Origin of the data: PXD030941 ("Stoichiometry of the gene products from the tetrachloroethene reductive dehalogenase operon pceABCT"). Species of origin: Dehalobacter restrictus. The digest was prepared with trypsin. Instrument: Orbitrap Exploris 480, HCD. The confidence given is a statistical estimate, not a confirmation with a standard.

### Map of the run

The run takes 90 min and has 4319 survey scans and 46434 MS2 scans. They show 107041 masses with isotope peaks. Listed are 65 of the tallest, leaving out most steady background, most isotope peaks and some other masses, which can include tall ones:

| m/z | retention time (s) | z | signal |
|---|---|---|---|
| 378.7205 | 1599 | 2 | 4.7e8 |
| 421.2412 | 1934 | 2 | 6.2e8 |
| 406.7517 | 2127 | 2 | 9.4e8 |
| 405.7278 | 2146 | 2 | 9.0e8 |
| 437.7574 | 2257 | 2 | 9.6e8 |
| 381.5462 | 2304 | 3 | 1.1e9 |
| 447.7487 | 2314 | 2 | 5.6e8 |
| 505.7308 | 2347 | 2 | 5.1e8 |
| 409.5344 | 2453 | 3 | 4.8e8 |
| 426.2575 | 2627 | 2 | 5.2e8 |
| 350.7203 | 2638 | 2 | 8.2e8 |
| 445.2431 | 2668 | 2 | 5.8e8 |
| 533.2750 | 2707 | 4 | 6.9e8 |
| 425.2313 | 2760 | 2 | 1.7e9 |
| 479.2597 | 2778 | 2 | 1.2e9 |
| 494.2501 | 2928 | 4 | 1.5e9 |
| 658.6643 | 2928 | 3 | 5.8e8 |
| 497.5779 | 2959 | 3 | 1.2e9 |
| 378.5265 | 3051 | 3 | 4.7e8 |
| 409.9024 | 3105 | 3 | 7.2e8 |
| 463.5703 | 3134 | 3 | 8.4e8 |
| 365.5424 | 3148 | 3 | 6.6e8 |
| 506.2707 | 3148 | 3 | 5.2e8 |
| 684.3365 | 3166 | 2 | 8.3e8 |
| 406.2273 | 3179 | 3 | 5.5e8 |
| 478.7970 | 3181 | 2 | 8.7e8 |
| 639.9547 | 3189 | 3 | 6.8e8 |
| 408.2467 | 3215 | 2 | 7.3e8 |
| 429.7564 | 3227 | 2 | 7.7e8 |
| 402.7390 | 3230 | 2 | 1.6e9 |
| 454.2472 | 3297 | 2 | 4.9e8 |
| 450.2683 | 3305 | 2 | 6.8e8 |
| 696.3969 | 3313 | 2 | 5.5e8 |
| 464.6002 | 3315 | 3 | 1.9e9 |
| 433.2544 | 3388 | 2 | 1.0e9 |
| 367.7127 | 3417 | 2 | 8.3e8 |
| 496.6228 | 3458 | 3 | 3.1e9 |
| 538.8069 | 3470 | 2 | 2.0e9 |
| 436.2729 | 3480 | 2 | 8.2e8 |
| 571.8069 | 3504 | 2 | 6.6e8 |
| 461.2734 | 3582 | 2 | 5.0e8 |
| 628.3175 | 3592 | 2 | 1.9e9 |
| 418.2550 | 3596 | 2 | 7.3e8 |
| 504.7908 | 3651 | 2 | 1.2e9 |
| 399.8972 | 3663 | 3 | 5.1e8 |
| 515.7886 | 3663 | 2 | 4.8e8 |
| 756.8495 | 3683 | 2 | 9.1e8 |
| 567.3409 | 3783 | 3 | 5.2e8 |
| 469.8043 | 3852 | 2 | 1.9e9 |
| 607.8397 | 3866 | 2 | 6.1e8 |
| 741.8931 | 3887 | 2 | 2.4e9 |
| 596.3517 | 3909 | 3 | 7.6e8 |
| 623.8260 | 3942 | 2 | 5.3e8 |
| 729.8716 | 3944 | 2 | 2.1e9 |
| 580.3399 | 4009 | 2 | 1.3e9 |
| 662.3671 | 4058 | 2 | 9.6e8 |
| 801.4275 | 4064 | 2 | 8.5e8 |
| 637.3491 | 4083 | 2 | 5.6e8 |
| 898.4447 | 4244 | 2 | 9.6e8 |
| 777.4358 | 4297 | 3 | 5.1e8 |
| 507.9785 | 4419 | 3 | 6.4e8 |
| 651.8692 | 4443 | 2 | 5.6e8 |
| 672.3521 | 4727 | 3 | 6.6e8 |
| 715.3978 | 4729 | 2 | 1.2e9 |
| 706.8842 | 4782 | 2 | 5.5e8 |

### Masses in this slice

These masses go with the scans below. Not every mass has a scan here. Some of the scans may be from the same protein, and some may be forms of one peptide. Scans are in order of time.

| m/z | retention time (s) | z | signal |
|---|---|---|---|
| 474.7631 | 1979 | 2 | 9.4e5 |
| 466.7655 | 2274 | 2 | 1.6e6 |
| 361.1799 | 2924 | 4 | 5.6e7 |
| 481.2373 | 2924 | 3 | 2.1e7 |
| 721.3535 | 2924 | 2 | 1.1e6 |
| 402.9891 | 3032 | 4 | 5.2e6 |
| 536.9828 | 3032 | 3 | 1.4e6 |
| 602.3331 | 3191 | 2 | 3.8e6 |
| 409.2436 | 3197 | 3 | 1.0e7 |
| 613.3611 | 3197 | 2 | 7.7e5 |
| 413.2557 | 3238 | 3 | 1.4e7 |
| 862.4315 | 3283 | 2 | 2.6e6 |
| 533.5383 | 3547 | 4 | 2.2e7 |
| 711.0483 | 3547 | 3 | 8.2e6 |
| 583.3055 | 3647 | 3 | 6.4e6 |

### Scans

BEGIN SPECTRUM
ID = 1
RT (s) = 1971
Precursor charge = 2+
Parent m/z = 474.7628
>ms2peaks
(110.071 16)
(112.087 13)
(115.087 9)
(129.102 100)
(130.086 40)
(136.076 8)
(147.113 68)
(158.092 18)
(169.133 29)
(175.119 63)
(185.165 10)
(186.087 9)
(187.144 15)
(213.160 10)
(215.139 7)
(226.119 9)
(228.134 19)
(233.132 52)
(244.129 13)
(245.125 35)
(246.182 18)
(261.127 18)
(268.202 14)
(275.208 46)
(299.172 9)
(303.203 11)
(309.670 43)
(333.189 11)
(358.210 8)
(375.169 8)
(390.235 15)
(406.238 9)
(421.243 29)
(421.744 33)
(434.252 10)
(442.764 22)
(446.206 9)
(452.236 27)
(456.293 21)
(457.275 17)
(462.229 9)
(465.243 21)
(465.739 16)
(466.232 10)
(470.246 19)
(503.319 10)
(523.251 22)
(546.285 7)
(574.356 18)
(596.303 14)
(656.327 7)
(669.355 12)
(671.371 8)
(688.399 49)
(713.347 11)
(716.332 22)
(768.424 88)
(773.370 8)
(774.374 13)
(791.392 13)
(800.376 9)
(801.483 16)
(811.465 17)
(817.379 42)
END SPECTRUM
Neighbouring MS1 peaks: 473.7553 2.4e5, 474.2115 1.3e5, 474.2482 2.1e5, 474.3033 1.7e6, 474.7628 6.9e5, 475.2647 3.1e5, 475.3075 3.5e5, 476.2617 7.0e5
Best match: M(ox)LNAIDKK
Confidence: high, 99%
Could also be: none found
Annotated peaks:
129.102 → y1-18
130.086 → y1-17
147.113 → y1
233.132 → a2
261.127 → b2
275.208 → y2
299.172 → internal LNA
375.169 → b3
390.235 → y3
442.764 → precursor-64^2
446.206 → b4
503.319 → y4
574.356 → y5
671.371 → y6-17
688.399 → y6
801.483 → y7
Likely also present: M(ox)SGWSAHR, 2+, precursor 474.21. Ions: y1 175.119, y4 470.246, y5 656.327, y6 713.347, y7 800.376

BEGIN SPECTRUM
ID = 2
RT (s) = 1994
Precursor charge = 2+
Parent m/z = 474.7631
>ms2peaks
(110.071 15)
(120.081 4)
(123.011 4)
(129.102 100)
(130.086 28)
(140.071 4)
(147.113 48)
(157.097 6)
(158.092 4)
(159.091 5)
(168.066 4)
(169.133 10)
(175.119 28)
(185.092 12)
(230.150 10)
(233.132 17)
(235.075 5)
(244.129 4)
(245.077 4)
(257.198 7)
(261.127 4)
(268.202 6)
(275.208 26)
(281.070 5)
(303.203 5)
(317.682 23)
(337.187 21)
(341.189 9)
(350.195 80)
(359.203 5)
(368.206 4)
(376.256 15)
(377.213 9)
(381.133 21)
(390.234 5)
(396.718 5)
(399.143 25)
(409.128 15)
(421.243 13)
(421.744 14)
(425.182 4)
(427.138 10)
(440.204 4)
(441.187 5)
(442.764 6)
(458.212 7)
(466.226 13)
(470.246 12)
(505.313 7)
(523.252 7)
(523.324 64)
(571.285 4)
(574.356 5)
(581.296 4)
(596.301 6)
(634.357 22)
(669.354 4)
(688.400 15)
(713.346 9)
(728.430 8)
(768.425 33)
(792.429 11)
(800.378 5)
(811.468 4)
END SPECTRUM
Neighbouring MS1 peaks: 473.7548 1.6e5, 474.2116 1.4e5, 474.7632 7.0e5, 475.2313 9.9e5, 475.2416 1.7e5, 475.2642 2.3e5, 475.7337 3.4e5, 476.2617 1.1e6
The same precursor as scan 1 and at about the same time. Recurring here: that scan's b2, y1, y2, y3, y5 and y6.
Best match: M(ox)LNAIDKK
Confidence: high, 99%
Could also be: none found
Annotated peaks:
129.102 → y1-18
130.086 → y1-17
147.113 → y1
233.132 → a2
257.198 → y2-18
261.127 → b2
275.208 → y2
390.234 → y3
442.764 → precursor-64^2
574.356 → y5
688.400 → y6

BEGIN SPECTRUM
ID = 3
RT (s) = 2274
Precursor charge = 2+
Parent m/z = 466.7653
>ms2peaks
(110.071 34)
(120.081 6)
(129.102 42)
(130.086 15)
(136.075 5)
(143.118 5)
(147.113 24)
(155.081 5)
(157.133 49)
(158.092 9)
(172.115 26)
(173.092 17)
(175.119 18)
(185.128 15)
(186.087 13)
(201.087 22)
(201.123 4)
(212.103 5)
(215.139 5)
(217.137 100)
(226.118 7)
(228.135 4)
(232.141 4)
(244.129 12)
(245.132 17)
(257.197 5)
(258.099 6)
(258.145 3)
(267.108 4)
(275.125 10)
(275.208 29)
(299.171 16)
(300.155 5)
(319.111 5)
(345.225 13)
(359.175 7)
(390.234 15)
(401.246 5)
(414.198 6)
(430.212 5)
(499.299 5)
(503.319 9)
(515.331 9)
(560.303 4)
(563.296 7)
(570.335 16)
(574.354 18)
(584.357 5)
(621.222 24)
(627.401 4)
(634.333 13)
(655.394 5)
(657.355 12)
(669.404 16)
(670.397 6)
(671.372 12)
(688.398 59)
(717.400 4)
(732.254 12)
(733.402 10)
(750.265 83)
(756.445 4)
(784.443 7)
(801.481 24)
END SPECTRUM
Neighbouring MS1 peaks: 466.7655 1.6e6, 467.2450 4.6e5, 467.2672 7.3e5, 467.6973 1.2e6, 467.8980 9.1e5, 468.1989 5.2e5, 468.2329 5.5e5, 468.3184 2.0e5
Relative to scan 1, this peptide measures about 16.00 Da lighter. Recurring here: scan 1's y1, y2, y3, y4, y5, y6 and y7. Moved by the same mass: scan 1's b2 to 245.132, b3 to 359.175, b4 to 430.212.
Best match: MLNAIDKK
Confidence: high, 99%
Could also be: none found
Annotated peaks:
129.102 → y1-18
130.086 → y1-17
147.113 → y1
217.137 → a2
245.132 → b2
257.197 → y2-18
275.208 → y2
299.171 → internal LNA
300.155 → internal AID
359.175 → b3
390.234 → y3
401.246 → y7^2
414.198 → internal NAID
430.212 → b4
503.319 → y4
574.354 → y5
671.372 → y6-17
688.398 → y6
801.481 → y7

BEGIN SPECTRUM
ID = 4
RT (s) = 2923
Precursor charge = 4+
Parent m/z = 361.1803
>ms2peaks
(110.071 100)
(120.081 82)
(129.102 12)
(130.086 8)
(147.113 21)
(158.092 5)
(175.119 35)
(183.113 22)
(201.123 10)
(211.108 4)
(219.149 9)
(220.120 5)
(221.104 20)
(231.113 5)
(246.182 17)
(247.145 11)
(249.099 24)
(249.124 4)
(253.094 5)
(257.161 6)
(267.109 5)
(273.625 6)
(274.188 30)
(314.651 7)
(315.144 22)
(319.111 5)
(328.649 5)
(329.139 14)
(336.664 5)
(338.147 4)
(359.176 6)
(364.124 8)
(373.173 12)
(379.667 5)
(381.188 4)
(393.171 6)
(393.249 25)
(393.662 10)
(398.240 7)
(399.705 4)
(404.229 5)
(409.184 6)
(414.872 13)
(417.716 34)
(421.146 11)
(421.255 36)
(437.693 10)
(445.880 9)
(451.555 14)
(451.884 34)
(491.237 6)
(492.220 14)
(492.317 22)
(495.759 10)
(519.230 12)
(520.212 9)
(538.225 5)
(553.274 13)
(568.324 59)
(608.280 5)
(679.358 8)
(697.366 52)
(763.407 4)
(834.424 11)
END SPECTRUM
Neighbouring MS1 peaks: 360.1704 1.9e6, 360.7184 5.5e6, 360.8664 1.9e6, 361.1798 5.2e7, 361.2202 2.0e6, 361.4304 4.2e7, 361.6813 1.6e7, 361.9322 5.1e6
Best match: AQHDGVHEFFVR
Confidence: high, 99%
Could also be: none found
Annotated peaks:
110.071 → imm. H
120.081 → imm. F
158.092 → y1-17
175.119 → y1
219.149 → internal FV-28
247.145 → internal FV
249.099 → internal HE-18
253.094 → internal HD
257.161 → y2-17
267.109 → internal HE
274.188 → y2
373.173 → b7^2
404.229 → y3-17
409.184 → internal HDGV
414.872 → y10^3
417.716 → y6^2
421.255 → y3
437.693 → b8^2
495.759 → y8^2
553.274 → y9^2
568.324 → y4
608.280 → b6
679.358 → y5-18
697.366 → y5
834.424 → y6

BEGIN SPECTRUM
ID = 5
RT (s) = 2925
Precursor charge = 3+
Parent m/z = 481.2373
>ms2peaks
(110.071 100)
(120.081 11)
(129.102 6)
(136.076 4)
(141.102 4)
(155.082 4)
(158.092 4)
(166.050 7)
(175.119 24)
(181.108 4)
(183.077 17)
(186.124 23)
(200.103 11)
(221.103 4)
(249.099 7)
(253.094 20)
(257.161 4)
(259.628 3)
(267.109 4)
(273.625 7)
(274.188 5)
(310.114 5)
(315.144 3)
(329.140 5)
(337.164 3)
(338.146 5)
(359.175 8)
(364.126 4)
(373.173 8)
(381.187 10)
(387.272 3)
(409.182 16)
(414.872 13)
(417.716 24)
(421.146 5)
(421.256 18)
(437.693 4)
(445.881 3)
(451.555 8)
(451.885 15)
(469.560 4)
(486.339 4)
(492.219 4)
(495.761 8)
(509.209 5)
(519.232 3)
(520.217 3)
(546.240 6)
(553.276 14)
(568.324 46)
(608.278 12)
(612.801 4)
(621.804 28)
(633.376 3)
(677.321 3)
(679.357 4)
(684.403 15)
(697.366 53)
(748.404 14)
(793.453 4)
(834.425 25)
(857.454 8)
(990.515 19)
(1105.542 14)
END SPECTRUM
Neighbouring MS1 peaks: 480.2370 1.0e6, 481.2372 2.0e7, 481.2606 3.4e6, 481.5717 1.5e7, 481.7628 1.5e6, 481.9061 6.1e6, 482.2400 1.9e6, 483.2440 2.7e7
The same neutral mass as scan 4, in a different charge state and at about the same time. Shared peaks include scan 4's y3, y4, y5, y6, y6^2, y8^2, y9^2 and y10^3.
Best match: AQHDGVHEFFVR
Confidence: high, 99%
Could also be: none found
Annotated peaks:
110.071 → imm. H
120.081 → imm. F
158.092 → y1-17
175.119 → y1
183.077 → b2-17
200.103 → b2
249.099 → internal HE-18
253.094 → internal HD
257.161 → y2-17
267.109 → internal HE
274.188 → y2
310.114 → internal HDG
337.164 → b3
373.173 → b7^2
409.182 → internal HDGV
414.872 → y10^3
417.716 → y6^2
421.256 → y3
437.693 → b8^2
495.761 → y8^2
509.209 → b5
553.276 → y9^2
568.324 → y4
608.278 → b6
612.801 → y10-18^2
621.804 → y10^2
677.321 → y11-17^2
679.357 → y5-18
697.366 → y5
834.425 → y6
990.515 → y8
1105.542 → y9
Likely also present: NVDM(ox)VVIR, 2+, precursor 481.26. Ions: y3 387.272, y4 486.339, y5 633.376, y6 748.404

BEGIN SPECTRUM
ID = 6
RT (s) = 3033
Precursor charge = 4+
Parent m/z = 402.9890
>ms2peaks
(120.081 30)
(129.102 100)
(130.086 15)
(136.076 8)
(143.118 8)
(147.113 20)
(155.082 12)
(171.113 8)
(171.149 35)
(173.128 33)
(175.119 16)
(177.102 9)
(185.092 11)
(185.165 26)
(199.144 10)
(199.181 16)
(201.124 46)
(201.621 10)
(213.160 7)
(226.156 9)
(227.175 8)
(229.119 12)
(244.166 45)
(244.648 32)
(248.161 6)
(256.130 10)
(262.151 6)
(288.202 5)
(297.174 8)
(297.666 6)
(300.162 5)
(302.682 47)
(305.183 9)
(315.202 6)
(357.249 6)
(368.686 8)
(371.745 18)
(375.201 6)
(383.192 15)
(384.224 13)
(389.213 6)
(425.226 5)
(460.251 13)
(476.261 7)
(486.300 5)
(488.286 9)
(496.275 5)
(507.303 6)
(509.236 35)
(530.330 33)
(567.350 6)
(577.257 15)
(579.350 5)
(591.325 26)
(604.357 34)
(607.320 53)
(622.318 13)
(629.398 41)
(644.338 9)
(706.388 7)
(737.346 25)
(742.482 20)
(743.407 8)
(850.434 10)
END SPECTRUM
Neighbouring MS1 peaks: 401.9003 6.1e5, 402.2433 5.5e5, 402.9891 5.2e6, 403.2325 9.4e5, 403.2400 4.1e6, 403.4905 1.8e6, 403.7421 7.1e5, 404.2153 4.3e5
Best match: QDKPGIDIIVKPGTK
Confidence: high, 99%
Could also be: none found
Annotated peaks:
129.102 → y1-18
130.086 → y1-17
147.113 → y1
201.621 → y4^2
248.161 → y2
256.130 → internal PGT
305.183 → y3
315.202 → y6^2
368.686 → b7-18^2
371.745 → y7^2
383.192 → internal PGID
384.224 → y4-18
425.226 → b8-18^2
496.275 → internal PGIDI
509.236 → b5-17
530.330 → y5
604.357 → b11^2
622.318 → b6-17
629.398 → y6
737.346 → b7-17
742.482 → y7
850.434 → b8-17

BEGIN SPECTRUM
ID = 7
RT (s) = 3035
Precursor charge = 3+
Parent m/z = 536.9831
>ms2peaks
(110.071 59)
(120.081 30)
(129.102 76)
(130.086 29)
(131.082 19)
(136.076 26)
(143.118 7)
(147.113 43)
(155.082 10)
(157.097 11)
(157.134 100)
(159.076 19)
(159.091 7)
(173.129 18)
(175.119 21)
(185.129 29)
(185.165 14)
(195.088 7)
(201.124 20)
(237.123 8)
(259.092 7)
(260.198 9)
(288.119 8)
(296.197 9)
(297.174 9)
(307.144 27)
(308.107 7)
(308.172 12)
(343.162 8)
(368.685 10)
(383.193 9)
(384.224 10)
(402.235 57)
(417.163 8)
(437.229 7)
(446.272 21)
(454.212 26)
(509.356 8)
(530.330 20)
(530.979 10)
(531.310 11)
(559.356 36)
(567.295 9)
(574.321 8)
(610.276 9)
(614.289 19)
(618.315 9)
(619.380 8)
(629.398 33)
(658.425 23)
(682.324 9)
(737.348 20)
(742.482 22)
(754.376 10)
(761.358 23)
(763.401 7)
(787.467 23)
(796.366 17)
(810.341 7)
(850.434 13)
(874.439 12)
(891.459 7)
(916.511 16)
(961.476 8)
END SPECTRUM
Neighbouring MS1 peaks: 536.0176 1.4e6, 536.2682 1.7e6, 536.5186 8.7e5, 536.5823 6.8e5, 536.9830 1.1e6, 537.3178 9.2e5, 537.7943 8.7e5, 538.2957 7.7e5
Same neutral mass as scan 6, in a different charge state and at about the same time. Recurring here: that scan's y1, y5, y6 and y7.
Best match: QDKPGIDIIVKPGTK
Confidence: high, 99%
Could also be: none found
Annotated peaks:
129.102 → y1-18
130.086 → y1-17
147.113 → y1
368.685 → b7-18^2
383.193 → internal PGID
384.224 → y4-18
402.235 → y4
530.330 → y5
530.979 → precursor-18^3
531.310 → precursor-17^3
619.380 → y12^2
629.398 → y6
737.348 → b7-17
742.482 → y7
754.376 → b7
850.434 → b8-17
Likely also present: SAEEVITAVR, 2+, precursor 537.79. Ions: b2 159.076, y1 175.119, b3 288.119, b4 417.163, y4 446.272, y5 559.356, y6 658.425, y7 787.467, y8 916.511

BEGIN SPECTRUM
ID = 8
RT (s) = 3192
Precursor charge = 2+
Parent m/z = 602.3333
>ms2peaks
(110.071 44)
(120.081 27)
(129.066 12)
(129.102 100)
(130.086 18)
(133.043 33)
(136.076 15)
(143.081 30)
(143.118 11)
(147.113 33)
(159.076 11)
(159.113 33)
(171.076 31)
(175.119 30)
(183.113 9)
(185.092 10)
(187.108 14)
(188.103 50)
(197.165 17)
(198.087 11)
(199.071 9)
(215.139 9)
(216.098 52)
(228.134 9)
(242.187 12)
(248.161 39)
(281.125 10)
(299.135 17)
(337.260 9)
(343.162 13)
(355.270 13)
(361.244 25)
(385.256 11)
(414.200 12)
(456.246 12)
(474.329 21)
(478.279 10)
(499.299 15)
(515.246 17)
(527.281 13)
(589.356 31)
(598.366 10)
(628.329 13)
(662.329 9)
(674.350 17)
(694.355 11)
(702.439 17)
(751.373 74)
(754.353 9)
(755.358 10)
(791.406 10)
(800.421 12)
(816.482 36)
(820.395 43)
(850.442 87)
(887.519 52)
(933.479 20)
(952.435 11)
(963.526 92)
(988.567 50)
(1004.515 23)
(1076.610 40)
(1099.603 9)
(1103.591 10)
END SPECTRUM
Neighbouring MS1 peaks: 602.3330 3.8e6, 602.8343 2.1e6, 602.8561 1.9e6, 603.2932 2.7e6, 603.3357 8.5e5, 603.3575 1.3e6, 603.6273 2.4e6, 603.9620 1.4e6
Best match: NTTANIDIITK
Confidence: high, 99%
Could also be: none found
Annotated peaks:
129.102 → y1-18
130.086 → y1-17
147.113 → y1
188.103 → a2
198.087 → b2-18
199.071 → b2-17
216.098 → b2
248.161 → y2
299.135 → b3-18
343.162 → internal NID
361.244 → y3
414.200 → internal ANID
456.246 → internal NIDI
474.329 → y4
589.356 → y5
702.439 → y6
816.482 → y7
887.519 → y8
988.567 → y9
Likely also present: TGC(cam)DSLAVAIGTSHGAYK, 3+, precursor 603.29. Ions: b2 159.076, y6 662.329, y8 820.395, y9 933.479, y10 1004.515, y11 1103.591

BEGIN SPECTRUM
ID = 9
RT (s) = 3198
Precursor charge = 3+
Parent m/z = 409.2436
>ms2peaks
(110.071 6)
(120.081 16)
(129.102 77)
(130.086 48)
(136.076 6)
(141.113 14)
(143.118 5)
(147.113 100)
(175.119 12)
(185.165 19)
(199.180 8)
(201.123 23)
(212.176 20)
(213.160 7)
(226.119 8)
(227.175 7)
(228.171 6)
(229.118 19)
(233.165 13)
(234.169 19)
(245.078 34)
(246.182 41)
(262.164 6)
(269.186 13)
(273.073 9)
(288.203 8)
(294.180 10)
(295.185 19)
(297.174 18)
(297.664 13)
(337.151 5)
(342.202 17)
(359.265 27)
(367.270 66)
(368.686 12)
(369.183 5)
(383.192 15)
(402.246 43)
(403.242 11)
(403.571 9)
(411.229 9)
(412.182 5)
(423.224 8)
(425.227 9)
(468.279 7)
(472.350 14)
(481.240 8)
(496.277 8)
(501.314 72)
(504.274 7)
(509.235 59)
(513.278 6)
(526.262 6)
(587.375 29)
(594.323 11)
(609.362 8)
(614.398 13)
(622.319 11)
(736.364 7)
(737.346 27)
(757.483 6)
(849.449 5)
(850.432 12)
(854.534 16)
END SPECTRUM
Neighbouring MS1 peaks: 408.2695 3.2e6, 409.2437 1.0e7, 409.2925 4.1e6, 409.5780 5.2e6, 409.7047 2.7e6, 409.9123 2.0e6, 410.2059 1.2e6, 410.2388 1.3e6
Compared with scan 6, the neutral mass is about 383.22 Da lighter. The peaks in common include that scan's y1. Moved by the same mass: scan 6's y6 to 246.182 (y2 here), y7 to 359.265 (y3 here).
Best match: QDKPGIDIIVK
Confidence: high, 99%
Could also be: none found
Annotated peaks:
129.102 → y1-18
130.086 → y1-17
147.113 → y1
226.119 → b4-18^2
228.171 → y2-18
246.182 → y2
342.202 → internal IDI
359.265 → y3
368.686 → b7-18^2
383.192 → internal PGID
403.242 → precursor-18^3
403.571 → precursor-17^3
425.227 → b8-18^2
472.350 → y4
496.277 → internal PGIDI
509.235 → b5-17
526.262 → b5
587.375 → y5
609.362 → internal PGIDII
622.319 → b6-17
736.364 → b7-18
737.346 → b7-17
757.483 → y7
849.449 → b8-18
850.432 → b8-17
854.534 → y8

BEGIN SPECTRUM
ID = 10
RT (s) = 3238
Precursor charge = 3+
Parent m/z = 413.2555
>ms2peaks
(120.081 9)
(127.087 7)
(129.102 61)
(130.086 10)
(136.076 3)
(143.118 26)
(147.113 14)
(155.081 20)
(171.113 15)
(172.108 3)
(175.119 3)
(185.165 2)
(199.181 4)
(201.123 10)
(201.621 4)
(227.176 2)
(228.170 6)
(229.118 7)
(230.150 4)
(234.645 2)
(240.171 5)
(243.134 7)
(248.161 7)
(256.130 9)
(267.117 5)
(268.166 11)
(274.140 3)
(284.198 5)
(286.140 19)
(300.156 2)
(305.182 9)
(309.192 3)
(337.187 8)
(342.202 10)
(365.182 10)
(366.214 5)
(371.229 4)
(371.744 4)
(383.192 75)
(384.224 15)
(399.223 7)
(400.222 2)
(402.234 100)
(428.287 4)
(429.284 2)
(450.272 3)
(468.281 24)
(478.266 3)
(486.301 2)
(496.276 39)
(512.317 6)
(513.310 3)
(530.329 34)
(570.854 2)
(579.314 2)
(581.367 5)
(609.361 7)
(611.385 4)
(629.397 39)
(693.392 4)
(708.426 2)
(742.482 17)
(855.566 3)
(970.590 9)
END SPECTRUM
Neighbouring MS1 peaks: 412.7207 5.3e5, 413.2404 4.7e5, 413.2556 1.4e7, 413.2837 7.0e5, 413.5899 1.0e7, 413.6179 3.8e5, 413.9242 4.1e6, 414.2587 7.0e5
Compared with scan 6, this peptide measures about 371.18 Da lighter. Shared peaks include scan 6's y1, y2, y3, y4^2, y5, y6, y7 and y7^2.
Best match: PGIDIIVKPGTK
Confidence: high, 99%
Could also be: none found
Annotated peaks:
127.087 → a2
129.102 → y1-18
130.086 → y1-17
143.118 → internal GI-28
147.113 → y1
155.081 → b2
171.113 → internal GI
199.181 → internal II-28
201.123 → internal ID-28
201.621 → y4^2
227.176 → internal II
228.170 → internal VK
229.118 → internal ID
230.150 → y2-18
240.171 → a3
248.161 → y2
256.130 → internal PGT
268.166 → b3
286.140 → internal GID
305.182 → y3
342.202 → internal IDI
365.182 → b4-18
371.744 → y7^2
383.192 → b4
384.224 → y4-18
399.223 → internal GIDI
402.234 → y4
428.287 → y8^2
468.281 → a5
478.266 → b5-18
496.276 → b5
512.317 → y5-18
530.329 → y5
570.854 → y11^2
581.367 → a6
609.361 → b6
611.385 → y6-18
629.397 → y6
708.426 → b7
742.482 → y7
855.566 → y8
970.590 → y9

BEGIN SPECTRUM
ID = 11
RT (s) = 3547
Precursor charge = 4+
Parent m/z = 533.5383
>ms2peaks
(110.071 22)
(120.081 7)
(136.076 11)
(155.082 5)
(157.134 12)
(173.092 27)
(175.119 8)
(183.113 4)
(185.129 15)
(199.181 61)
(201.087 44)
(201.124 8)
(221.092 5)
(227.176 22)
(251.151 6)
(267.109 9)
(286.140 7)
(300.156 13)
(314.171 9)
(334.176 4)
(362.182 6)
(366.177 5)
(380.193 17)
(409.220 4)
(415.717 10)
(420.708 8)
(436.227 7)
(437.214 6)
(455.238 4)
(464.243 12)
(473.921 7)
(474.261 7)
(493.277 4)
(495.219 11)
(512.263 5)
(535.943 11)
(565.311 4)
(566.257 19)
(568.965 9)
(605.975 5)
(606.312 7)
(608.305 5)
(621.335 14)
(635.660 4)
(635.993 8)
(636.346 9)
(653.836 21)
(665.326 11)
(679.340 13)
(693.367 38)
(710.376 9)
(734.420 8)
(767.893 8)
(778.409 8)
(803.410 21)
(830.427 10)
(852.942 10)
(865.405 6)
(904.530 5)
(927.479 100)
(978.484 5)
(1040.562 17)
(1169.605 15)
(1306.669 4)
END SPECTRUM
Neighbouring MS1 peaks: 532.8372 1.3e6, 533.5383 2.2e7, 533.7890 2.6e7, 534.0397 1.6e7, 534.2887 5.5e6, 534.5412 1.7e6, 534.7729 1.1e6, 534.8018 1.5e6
Best match: ILAEVADLHEIPHGAYNIR
Confidence: high, 99%
Could also be: none found
Annotated peaks:
110.071 → imm. H
136.076 → imm. Y
157.134 → internal LA-28
173.092 → internal AE-28
175.119 → y1
185.129 → internal LA
199.181 → a2
201.087 → internal AE
227.176 → b2
251.151 → internal LH
267.109 → internal HE
286.140 → internal VAD
300.156 → internal AEV
314.171 → internal LAE
362.182 → internal LHE-18
366.177 → internal DLH
380.193 → internal LHE
415.717 → y7^2
436.227 → y11^3
437.214 → internal ADLH
464.243 → y8^2
473.921 → y12^3
493.277 → internal LHEI
495.219 → internal DLHE
512.263 → y13^3
535.943 → y14^3
565.311 → y4
568.965 → y15^3
635.660 → y17^3
635.993 → y17^3 iso1
636.346 → y5
653.836 → y11^2
693.367 → y6
710.376 → y12^2
767.893 → y13^2
803.410 → y14^2
830.427 → y7
852.942 → y15^2
927.479 → y8
1040.562 → y9
1169.605 → y10
1306.669 → y11
Likely also present: YGLIFAGAQK, 2+, precursor 534.30. Ions: b2 221.092, b3 334.176, y6 621.335, y7 734.420, y9 904.530

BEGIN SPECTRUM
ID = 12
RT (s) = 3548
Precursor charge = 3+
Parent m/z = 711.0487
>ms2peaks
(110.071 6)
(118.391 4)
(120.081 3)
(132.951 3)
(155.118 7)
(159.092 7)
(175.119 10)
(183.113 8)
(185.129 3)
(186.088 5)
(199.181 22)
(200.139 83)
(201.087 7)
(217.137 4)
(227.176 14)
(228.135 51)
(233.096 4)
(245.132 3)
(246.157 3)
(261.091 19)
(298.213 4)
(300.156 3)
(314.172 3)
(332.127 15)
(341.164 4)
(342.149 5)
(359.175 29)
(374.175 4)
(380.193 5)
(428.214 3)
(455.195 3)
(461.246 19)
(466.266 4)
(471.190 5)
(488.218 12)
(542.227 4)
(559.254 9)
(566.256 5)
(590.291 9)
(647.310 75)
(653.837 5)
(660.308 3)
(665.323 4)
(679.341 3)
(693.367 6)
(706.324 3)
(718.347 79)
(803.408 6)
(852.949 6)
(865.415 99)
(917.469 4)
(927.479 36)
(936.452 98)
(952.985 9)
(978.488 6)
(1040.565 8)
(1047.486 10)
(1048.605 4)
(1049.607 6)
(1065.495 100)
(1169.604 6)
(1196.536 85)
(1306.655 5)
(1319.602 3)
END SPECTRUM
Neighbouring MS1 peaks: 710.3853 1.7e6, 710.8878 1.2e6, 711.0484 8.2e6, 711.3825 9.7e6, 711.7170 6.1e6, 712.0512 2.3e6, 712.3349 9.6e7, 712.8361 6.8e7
The same neutral mass as scan 11, at another charge and at about the same time. Shared peaks include that scan's y6, y8, y9, y10, y11, y11^2, y14^2 and y15^2.
Best match: ILAEVADLHEIPHGAYNIR
Confidence: fairly high, 90%
Could also be: none found
Annotated peaks:
110.071 → imm. H
175.119 → y1
199.181 → a2
227.176 → b2
298.213 → b3
653.837 → y11^2
693.367 → y6
803.408 → y14^2
852.949 → y15^2
917.469 → y16^2
927.479 → y8
952.985 → y17^2
1040.565 → y9
1169.604 → y10
1306.655 → y11

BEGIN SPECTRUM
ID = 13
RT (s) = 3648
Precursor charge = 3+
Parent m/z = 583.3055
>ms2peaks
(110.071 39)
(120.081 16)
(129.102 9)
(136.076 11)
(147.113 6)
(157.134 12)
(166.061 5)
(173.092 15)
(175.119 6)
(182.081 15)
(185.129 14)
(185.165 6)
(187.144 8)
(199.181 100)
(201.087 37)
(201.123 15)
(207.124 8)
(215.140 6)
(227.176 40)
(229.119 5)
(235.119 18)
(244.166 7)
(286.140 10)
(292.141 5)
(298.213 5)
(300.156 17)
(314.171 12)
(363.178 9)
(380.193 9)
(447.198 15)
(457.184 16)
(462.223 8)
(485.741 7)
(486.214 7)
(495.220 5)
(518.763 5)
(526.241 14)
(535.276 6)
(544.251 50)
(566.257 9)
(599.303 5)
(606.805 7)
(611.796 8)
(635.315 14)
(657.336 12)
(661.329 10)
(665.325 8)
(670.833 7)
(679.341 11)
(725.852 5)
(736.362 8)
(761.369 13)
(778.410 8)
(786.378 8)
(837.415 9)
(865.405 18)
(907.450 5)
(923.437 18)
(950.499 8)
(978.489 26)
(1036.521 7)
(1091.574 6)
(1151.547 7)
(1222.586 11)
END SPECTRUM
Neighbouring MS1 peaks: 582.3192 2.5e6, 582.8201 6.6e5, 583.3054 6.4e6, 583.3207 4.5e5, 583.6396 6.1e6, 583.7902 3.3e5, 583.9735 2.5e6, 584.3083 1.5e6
Against scan 11, the neutral mass is about 383.23 Da lighter. Shared peaks include scan 11's b2. Moved by the same mass: that scan's y4 to 182.081 (y1 here), y7 to 447.198 (y4 here), y8 to 544.251 (y5 here), y9 to 657.336 (y6 here), y10 to 786.378 (y7 here).
Best match: ILAEVADLHEIPHGAY
Confidence: high, 99%
Could also be: none found
Annotated peaks:
110.071 → imm. H
136.076 → imm. Y
157.134 → internal LA-28
173.092 → internal AE-28
182.081 → y1
185.129 → internal LA
199.181 → a2
201.087 → internal AE
201.123 → internal EV-28
207.124 → internal PH-28
227.176 → b2
229.119 → internal EV
235.119 → internal PH
286.140 → internal VAD
292.141 → internal PHG
298.213 → b3
300.156 → internal AEV
314.171 → internal LAE
363.178 → internal PHGA
380.193 → internal LHE
447.198 → y4
462.223 → y8^2
495.220 → internal DLHE
518.763 → y9^2
544.251 → y5
611.796 → y11^2
657.336 → y6
661.329 → y12^2
725.852 → y13^2
761.369 → y14^2
786.378 → y7
923.437 → y8
1036.521 → y9
1091.574 → b10
1151.547 → y10
1222.586 → y11

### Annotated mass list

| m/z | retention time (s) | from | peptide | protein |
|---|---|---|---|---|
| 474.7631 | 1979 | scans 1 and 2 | M(ox)LNAIDKK | ABC transporter permease (A0A857DHV1) |
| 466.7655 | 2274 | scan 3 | MLNAIDKK | ABC transporter permease (A0A857DHV1) |
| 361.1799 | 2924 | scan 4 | AQHDGVHEFFVR | ABC transporter permease (A0A857DHV1) |
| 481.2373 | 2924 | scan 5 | AQHDGVHEFFVR | ABC transporter permease (A0A857DHV1) |
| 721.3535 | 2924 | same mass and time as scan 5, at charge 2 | AQHDGVHEFFVR | ABC transporter permease (A0A857DHV1) |
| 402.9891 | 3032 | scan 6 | QDKPGIDIIVKPGTK | ABC transporter permease (A0A857DHV1) |
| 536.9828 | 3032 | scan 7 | QDKPGIDIIVKPGTK | ABC transporter permease (A0A857DHV1) |
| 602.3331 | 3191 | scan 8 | NTTANIDIITK | ABC transporter permease (A0A857DHV1) |
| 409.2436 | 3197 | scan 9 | QDKPGIDIIVK | ABC transporter permease (A0A857DHV1) |
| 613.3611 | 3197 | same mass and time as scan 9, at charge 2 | QDKPGIDIIVK | ABC transporter permease (A0A857DHV1) |
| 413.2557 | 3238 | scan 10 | PGIDIIVKPGTK | ABC transporter permease (A0A857DHV1) |
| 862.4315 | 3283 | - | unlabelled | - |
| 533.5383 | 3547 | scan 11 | ILAEVADLHEIPHGAYNIR | ABC transporter permease (A0A857DHV1) |
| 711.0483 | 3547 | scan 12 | ILAEVADLHEIPHGAYNIR | ABC transporter permease (A0A857DHV1) |
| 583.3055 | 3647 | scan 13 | ILAEVADLHEIPHGAY | ABC transporter permease (A0A857DHV1) |

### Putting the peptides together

- Scans 1, 2, 3, 4, 5, 6, 7, 8, 9, 10, 11, 12 and 13: 8 peptides of ABC transporter permease (GQ588_05130, A0A857DHV1). These scans cover residues 1-27, 36-61 and 107-118 of its 305 residues.